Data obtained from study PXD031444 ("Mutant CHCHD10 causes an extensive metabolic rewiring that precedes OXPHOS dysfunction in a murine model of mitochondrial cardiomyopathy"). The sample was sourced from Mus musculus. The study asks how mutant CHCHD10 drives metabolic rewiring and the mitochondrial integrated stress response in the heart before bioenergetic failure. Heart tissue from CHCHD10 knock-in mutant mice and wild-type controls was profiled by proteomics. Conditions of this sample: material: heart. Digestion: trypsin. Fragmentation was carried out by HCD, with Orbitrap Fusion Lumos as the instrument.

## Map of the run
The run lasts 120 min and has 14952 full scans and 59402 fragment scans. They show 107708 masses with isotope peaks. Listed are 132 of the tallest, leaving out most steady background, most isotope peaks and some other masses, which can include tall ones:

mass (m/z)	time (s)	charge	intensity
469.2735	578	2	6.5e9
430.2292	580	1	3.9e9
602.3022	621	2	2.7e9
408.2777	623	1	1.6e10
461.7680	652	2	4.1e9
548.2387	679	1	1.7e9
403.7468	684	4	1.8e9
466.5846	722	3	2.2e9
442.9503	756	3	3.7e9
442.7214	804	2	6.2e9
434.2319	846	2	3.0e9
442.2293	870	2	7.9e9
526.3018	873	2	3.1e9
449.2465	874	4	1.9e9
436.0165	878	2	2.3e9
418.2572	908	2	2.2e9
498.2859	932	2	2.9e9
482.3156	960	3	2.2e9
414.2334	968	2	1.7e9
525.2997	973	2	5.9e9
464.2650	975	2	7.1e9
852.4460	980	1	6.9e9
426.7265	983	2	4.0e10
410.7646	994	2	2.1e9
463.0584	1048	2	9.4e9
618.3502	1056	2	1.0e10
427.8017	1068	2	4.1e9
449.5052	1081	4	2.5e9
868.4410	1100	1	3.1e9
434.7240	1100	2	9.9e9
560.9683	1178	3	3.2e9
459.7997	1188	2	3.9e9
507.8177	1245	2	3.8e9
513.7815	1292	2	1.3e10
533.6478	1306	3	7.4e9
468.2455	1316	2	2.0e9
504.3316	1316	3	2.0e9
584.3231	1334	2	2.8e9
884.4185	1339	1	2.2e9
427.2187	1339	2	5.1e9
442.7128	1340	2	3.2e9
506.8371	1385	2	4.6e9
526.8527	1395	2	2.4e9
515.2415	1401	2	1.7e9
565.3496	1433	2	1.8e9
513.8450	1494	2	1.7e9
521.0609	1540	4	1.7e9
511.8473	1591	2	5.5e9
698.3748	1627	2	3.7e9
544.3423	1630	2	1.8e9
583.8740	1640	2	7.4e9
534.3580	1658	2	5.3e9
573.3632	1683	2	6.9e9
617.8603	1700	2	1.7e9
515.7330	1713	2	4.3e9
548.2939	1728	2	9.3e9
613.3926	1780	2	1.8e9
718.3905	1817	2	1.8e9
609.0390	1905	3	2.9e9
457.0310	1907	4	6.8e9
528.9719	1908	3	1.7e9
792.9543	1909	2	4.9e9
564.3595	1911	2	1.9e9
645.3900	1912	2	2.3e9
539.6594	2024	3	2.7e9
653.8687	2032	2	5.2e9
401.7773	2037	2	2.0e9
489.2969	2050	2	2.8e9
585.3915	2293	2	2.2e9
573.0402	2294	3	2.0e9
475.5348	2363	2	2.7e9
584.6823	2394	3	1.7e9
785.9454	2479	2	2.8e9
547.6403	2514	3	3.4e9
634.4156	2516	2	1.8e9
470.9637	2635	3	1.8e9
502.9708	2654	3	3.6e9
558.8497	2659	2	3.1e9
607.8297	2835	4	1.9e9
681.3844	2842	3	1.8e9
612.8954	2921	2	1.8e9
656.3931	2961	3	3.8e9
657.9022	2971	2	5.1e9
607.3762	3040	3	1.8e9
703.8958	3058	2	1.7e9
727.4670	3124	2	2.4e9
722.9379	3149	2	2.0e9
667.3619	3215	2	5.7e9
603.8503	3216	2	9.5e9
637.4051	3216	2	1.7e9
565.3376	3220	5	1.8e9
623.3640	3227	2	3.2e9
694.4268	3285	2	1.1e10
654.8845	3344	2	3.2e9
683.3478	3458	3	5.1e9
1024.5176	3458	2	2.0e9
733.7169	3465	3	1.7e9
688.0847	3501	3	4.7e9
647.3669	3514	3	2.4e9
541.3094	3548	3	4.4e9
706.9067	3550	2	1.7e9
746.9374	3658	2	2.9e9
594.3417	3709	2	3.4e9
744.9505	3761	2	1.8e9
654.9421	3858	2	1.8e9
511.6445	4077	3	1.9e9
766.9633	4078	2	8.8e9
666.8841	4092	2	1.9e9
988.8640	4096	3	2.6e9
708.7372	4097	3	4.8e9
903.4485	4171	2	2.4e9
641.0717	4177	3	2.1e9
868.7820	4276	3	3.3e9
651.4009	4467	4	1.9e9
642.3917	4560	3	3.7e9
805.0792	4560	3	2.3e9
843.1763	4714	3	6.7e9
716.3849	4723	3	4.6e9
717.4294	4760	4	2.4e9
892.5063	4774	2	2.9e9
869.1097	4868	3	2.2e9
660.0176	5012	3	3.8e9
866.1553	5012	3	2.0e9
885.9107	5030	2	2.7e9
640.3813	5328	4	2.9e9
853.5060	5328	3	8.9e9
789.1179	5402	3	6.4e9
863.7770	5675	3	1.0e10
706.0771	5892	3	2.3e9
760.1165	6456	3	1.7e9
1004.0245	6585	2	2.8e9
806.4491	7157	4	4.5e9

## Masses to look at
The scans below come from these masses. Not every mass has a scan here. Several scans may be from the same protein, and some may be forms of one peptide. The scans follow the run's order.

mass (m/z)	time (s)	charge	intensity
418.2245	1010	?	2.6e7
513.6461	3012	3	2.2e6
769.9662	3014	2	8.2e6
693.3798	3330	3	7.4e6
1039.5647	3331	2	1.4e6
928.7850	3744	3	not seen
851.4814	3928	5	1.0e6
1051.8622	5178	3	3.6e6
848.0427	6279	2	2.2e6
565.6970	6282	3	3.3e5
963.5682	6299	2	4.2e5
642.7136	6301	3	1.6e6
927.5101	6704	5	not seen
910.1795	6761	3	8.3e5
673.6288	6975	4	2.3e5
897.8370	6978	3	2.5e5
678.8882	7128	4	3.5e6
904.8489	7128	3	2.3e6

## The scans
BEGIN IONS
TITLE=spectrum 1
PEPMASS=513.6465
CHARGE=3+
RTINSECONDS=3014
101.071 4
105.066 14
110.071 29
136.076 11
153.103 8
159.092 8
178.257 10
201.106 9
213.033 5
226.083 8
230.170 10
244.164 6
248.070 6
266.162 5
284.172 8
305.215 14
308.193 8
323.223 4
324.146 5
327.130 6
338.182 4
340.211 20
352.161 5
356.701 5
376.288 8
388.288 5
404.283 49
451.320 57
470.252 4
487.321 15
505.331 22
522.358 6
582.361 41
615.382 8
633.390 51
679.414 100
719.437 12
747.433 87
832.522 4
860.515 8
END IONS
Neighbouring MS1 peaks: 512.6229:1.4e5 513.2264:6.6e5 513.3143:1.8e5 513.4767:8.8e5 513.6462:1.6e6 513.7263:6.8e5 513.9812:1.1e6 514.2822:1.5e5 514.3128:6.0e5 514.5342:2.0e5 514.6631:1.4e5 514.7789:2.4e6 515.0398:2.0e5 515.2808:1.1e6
Candidate: (+304.21)-VTQNLPMK(+304.21)
Estimated confidence: 99%
Could also be: nothing close
From: Heterogeneous nuclear ribonucleoprotein U-like protein 2 (Hnrnpul2, Q00PI9)
Fragment ions:
- y1, 451.320
- y2, 582.361
- y3, 679.414
- y3^2+, 340.211
- b1, 404.283
- b2, 505.331
- b3, 633.390
- b4, 747.433
- b5, 860.515
- b2-H2O, 487.321
- b3-H2O, 615.382
- a1, 376.288
- a4, 719.437
- a5, 832.522
- imm. Q, 101.071
- intact tag, 305.215

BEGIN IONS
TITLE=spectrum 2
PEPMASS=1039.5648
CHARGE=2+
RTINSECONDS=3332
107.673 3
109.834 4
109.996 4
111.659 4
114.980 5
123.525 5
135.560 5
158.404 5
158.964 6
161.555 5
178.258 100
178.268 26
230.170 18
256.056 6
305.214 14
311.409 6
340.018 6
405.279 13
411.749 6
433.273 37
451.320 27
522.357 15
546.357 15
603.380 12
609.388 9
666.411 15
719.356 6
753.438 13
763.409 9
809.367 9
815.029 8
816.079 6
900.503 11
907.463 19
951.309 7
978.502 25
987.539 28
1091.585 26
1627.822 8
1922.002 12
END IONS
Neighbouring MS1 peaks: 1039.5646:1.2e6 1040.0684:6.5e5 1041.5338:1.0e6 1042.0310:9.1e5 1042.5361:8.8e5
Candidate: (+304.21)-QLGC(+57.02)GSAISFSGSAK(+304.21)
Estimated confidence: 99%
Could also be: nothing close
From: Scavenger receptor cysteine-rich type 1 protein M130 (Cd163, Q2VLH6)
Fragment ions:
- y1, 451.320
- y2, 522.357
- y3, 609.388
- y4, 666.411
- y5, 753.438
- y6, 900.503
- y7, 987.539
- b1, 433.273
- b2, 546.357
- b3, 603.380
- b4, 763.409
- b6, 907.463
- b7, 978.502
- b8, 1091.585
- a1, 405.279
- intact tag, 305.214

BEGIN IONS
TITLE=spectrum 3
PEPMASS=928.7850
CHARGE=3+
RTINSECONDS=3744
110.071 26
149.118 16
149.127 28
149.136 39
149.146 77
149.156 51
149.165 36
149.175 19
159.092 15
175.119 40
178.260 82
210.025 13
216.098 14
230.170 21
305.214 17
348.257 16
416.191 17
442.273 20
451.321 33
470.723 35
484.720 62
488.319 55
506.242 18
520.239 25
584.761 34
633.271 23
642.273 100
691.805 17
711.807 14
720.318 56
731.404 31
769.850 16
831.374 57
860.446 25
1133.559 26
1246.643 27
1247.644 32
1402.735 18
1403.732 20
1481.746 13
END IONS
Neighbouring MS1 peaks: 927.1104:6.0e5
Candidate: (+304.21)-HNC(+57.02)DHAEDVGVIC(+57.02)LEGADLSLR
Estimated confidence: 99%
Could also be: nothing close
From: Scavenger receptor cysteine-rich type 1 protein M130 (Cd163, Q2VLH6)
Fragment ions:
- y1, 175.119
- y4, 488.319
- y7, 731.404
- y8, 860.446
- y10, 1133.559
- y11, 1246.643
- y13, 1402.735
- b1, 442.273
- b4, 831.374
- b4^2+, 416.191
- b5^2+, 484.720
- b6^2+, 520.239
- b7^2+, 584.761
- b8^2+, 642.273
- b9^2+, 691.805
- b10^2+, 720.318
- b11^2+, 769.850
- b8-H2O^2+, 633.271
- b10-NH3^2+, 711.807
- imm. H, 110.071
- intact tag, 305.214
- y11 isotope, 1247.644
- y13 isotope, 1403.732

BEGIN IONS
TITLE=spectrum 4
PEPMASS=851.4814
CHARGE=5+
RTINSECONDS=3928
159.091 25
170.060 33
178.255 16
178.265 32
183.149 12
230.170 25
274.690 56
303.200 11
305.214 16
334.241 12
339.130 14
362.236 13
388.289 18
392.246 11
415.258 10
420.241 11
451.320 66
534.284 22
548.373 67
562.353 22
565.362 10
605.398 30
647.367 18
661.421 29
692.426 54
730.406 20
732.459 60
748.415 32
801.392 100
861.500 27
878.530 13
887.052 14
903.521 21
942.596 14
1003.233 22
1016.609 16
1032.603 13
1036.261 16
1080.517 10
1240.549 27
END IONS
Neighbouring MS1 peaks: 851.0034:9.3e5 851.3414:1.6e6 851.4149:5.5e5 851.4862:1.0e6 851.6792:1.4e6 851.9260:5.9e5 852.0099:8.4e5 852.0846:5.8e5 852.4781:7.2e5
Candidate: (+304.21)-SLGVAPLLGNNK(+304.21)PDASK(+304.21)DSTEVPDGSVSGPK(+304.21)
Estimated confidence: 90%
Could also be: nothing close
From: Transport and Golgi organization protein 1 homolog (Mia3, Q8BI84)
Fragment ions:
- y1, 451.320
- y2, 548.373
- y2^2+, 274.690
- y3, 605.398
- y3^2+, 303.200
- y4, 692.426
- y6, 878.530
- b1, 392.246
- b3, 562.353
- b4, 661.421
- b5, 732.459
- b7, 942.596
- b12^2+, 887.052
- b21^3+, 1003.233
- b22^3+, 1036.261
- y6-NH3, 861.500
- intact tag, 305.214

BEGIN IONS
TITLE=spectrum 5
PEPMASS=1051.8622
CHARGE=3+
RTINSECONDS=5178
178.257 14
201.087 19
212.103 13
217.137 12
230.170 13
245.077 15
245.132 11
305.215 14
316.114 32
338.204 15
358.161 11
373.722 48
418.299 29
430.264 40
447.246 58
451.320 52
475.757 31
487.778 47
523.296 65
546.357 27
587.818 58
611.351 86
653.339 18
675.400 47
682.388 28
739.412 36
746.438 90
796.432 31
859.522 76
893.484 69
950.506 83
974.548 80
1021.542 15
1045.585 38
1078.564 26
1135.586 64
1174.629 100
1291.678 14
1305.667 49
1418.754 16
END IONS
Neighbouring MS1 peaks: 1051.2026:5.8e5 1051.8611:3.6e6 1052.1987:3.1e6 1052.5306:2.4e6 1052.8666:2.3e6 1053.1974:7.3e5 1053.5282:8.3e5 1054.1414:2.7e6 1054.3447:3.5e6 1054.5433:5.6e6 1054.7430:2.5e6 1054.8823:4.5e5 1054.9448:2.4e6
Candidate: (+304.21)-LQEALDAEMLEDEAGVGGAGPGGAC(+57.02)K(+304.21)
Estimated confidence: 99%
Could also be: nothing close
From: Heterogeneous nuclear ribonucleoprotein U-like protein 2 (Hnrnpul2, Q00PI9)
Fragment ions:
- y1, 451.320
- y2, 611.351
- y3, 682.388
- y4, 739.412
- y5, 796.432
- y6, 893.484
- y6^2+, 447.246
- y7, 950.506
- y7^2+, 475.757
- y8, 1021.542
- y9, 1078.564
- y10, 1135.586
- y12, 1291.678
- b1, 418.299
- b2, 546.357
- b3, 675.400
- b4, 746.438
- b5, 859.522
- b6, 974.548
- b7, 1045.585
- b8, 1174.629
- b9, 1305.667
- b10, 1418.754
- int. EA, 201.087
- int. GPG, 212.103
- int. ML-CO, 217.137
- int. ED, 245.077
- int. ML, 245.132
- int. DAE, 316.114
- int. LED, 358.161
- intact tag, 305.215

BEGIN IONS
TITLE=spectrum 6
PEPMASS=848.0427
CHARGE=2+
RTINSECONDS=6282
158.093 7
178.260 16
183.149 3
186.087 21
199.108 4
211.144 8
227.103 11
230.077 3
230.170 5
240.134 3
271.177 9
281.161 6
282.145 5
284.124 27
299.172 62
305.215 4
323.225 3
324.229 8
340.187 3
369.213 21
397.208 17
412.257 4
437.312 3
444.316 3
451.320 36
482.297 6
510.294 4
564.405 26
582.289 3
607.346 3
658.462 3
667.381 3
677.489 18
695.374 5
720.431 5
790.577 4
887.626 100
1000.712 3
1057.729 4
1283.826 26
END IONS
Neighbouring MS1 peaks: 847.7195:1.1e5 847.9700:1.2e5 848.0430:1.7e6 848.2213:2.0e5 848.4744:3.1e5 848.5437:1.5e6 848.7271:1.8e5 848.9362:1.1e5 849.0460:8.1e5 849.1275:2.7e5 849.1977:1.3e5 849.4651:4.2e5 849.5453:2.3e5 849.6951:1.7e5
Candidate: NALLPEGIPLLLK(+304.21)
Estimated confidence: 99%
Could also be: nothing close
From: Microsomal triglyceride transfer protein large subunit (Mttp, O08601)
Fragment ions:
- y1, 451.320
- y2, 564.405
- y3, 677.489
- y4, 790.577
- y5, 887.626
- y6, 1000.712
- y7, 1057.729
- y9, 1283.826
- b2, 186.087
- b3, 299.172
- b4, 412.257
- b7, 695.374
- b3-H2O, 281.161
- b3-NH3, 282.145
- a2, 158.093
- a3, 271.177
- a7, 667.381
- int. LP-CO, 183.149
- int. PE-CO, 199.108
- int. LP, 211.144
- int. PE, 227.103
- int. PEG, 284.124
- int. LLP, 324.229
- int. LPE, 340.187
- int. LPEG, 397.208
- int. IPLL, 437.312
- int. PEGIPL, 607.346
- intact tag, 305.215

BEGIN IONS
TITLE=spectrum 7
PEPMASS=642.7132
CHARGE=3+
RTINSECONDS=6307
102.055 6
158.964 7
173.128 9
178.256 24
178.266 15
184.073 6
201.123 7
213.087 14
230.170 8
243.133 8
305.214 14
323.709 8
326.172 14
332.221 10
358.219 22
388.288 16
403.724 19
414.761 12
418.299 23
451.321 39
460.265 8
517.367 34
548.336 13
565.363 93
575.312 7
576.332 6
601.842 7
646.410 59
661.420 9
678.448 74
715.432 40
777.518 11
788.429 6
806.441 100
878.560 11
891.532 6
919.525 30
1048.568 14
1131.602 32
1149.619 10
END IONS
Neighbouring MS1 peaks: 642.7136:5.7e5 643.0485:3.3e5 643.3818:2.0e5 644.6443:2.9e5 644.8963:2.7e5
Candidate: (+304.21)-LVEC(+57.02)LETVLNK(+304.21)
Estimated confidence: 99%
Could also be: nothing close
From: AP-2 complex subunit alpha-1 (Ap2a1, P17426)
Fragment ions:
- y1, 451.321
- y2, 565.363
- y3, 678.448
- y4, 777.518
- y5, 878.560
- b1, 418.299
- b2, 517.367
- b3, 646.410
- b4, 806.441
- b5, 919.525
- b6, 1048.568
- b7, 1149.619
- y2-NH3, 548.336
- y3-NH3, 661.420
- b4-H2O, 788.429
- b7-H2O, 1131.602
- a5, 891.532
- int. TV-CO, 173.128
- int. TV, 201.123
- int. LE, 243.133
- imm. E, 102.055
- intact tag, 305.214

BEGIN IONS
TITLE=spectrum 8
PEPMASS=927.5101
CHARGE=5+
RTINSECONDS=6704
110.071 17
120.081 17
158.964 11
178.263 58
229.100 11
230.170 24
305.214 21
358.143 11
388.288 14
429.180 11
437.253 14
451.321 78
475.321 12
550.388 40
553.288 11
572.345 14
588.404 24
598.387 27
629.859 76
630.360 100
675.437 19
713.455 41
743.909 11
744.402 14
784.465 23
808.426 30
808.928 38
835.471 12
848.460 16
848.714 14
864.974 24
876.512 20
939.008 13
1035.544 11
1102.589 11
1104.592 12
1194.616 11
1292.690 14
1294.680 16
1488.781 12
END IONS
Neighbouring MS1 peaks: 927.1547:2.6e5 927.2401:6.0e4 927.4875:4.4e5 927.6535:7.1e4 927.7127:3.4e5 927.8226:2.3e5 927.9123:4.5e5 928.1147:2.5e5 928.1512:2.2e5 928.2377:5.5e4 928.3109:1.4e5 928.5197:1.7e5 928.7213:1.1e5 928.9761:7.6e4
Candidate: (+304.21)-K(+304.21)FMQDPMEIFVDDETK(+304.21)LTLHGLQQYYVK(+304.21)
Estimated confidence: 90%
Could also be: nothing close
From: Spliceosome RNA helicase Ddx39b (Ddx39b, Q9Z1N5)
Fragment ions:
- y1, 451.321
- y2, 550.388
- y3, 713.455
- y4, 876.512
- b4^2+, 572.345
- b5^2+, 629.859
- b7^2+, 743.909
- b8^2+, 808.426
- b9^2+, 864.974
- int. PME, 358.143
- imm. H, 110.071
- imm. F, 120.081
- intact tag, 305.214
- b5^2+ isotope, 630.360
- b8^2+ isotope, 808.928

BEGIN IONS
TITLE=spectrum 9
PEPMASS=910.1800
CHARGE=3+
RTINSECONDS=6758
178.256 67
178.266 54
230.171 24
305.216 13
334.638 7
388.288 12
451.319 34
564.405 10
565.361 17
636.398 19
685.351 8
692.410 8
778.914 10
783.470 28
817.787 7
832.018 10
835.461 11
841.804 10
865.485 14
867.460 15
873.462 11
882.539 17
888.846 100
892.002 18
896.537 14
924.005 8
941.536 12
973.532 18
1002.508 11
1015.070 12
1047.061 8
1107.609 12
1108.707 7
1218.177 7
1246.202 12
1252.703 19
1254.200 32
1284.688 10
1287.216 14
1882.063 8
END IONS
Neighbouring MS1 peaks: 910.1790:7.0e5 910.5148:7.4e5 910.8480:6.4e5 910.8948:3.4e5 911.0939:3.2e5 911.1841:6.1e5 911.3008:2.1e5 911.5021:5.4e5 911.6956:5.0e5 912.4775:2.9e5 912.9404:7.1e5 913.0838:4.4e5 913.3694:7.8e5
Candidate: (+304.21)-M(+15.99)LQEDELRDAVLLVFANK(+304.21)
Estimated confidence: 99%
Could also be: nothing close
From: ADP-ribosylation factor 5 (Arf5, P84084)
Fragment ions:
- y1, 451.319
- y2, 565.361
- y3, 636.398
- y4, 783.470
- y5, 882.539
- y7, 1108.707
- y12^2+, 832.018
- y13^2+, 896.537
- b12^2+, 867.460
- b13^2+, 924.005
- b14^2+, 973.532
- b15^2+, 1047.061
- b5-CH4SO, 873.462
- b6-CH4SO, 1002.508
- b14-CH4SO, 1882.063
- precursor-CH4SO^3+, 888.846
- intact tag, 305.216

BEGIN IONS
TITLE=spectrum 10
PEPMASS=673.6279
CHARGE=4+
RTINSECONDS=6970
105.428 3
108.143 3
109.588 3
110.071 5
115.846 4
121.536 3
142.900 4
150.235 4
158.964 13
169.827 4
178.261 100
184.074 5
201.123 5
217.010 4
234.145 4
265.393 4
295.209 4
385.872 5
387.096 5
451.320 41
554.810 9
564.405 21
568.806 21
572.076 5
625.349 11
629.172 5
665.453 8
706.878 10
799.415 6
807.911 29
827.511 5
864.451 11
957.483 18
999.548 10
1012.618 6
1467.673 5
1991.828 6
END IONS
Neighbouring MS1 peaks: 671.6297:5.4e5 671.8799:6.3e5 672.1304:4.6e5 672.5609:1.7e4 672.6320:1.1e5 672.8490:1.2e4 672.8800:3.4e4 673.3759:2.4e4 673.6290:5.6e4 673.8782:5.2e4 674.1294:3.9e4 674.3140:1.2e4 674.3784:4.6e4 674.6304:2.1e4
Candidate: (+304.21)-VLYFGDHIYSDLADLTLK(+304.21)
Estimated confidence: 99%
Could also be: nothing close
From: 5'-nucleotidase domain-containing protein 3 (Nt5dc3, Q3UHB1)
Fragment ions:
- y1, 451.320
- y2, 564.405
- y3, 665.453
- b6, 999.548
- b7^2+, 568.806
- b8^2+, 625.349
- b9^2+, 706.878
- b11^2+, 807.911
- b12^2+, 864.451
- b14^2+, 957.483
- imm. H, 110.071

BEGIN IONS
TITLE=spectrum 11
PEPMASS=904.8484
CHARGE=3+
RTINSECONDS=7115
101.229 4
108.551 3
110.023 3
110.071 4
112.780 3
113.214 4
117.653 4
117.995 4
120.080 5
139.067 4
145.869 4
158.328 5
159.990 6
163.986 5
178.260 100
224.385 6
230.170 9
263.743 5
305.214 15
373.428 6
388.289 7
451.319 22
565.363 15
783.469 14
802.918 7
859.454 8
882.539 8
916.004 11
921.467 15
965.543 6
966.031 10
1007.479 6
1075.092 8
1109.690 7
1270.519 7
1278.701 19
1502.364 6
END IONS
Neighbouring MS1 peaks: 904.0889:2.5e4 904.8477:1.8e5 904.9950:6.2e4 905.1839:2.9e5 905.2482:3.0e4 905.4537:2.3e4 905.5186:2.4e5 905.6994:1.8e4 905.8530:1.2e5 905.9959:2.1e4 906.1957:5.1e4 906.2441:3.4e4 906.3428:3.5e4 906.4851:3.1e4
Relative to scan 9, this peptide measures about 15.99 Da lighter. The peaks in common include scan 9's y1, y2, y4 and y5. Moved by the same mass, divided by the ion's charge: scan 9's b12^2+ to 859.454, b13^2+ to 916.004, b14^2+ to 965.543.
Candidate: (+304.21)-MLQEDELRDAVLLVFANK(+304.21)
Estimated confidence: 90%
Could also be: nothing close
From: ADP-ribosylation factor 5 (Arf5, P84084)
Fragment ions:
- y1, 451.319
- y2, 565.363
- y4, 783.469
- y5, 882.539
- b5, 921.467
- b11^2+, 802.918
- b12^2+, 859.454
- b13^2+, 916.004
- b14^2+, 965.543
- imm. F, 120.080
- intact tag, 305.214

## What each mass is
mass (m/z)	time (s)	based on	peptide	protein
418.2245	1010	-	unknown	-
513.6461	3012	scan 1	(+304.21)-VTQNLPMK(+304.21)	Hnrnpul2
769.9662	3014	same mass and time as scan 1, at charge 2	(+304.21)-VTQNLPMK(+304.21)	Hnrnpul2
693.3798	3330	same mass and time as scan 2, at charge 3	(+304.21)-QLGC(+57.02)GSAISFSGSAK(+304.21)	Cd163
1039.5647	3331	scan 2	(+304.21)-QLGC(+57.02)GSAISFSGSAK(+304.21)	Cd163
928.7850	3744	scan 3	(+304.21)-HNC(+57.02)DHAEDVGVIC(+57.02)LEGADLSLR	Cd163
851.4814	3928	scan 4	(+304.21)-SLGVAPLLGNNK(+304.21)PDASK(+304.21)DSTEVPDGSVSGPK(+304.21)	Mia3
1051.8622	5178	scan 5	(+304.21)-LQEALDAEMLEDEAGVGGAGPGGAC(+57.02)K(+304.21)	Hnrnpul2
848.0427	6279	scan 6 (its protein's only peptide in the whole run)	NALLPEGIPLLLK(+304.21)	Mttp (rests on one peptide)
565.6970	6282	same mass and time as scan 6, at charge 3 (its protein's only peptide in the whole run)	NALLPEGIPLLLK(+304.21)	Mttp (rests on one peptide)
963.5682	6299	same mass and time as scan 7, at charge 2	(+304.21)-LVEC(+57.02)LETVLNK(+304.21)	Ap2a1
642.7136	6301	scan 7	(+304.21)-LVEC(+57.02)LETVLNK(+304.21)	Ap2a1
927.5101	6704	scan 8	(+304.21)-K(+304.21)FMQDPMEIFVDDETK(+304.21)LTLHGLQQYYVK(+304.21)	Ddx39b
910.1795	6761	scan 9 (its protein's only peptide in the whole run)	(+304.21)-M(+15.99)LQEDELRDAVLLVFANK(+304.21)	Arf5 (rests on one peptide)
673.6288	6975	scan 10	(+304.21)-VLYFGDHIYSDLADLTLK(+304.21)	Nt5dc3
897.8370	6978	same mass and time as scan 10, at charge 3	(+304.21)-VLYFGDHIYSDLADLTLK(+304.21)	Nt5dc3
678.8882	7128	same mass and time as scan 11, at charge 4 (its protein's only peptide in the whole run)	(+304.21)-MLQEDELRDAVLLVFANK(+304.21)	Arf5 (rests on one peptide)
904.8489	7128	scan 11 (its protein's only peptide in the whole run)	(+304.21)-MLQEDELRDAVLLVFANK(+304.21)	Arf5 (rests on one peptide)

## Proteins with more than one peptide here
- Scans 1 and 5: 2 peptides of Heterogeneous nuclear ribonucleoprotein U-like protein 2 (Hnrnpul2, Q00PI9). These scans cover residues 33-58 and 296-303 of its 745 residues.
- Scans 2 and 3: 2 peptides of Scavenger receptor cysteine-rich type 1 protein M130 (Cd163, Q2VLH6). These scans cover residues 198-212 and 245-266 of its 1121 residues.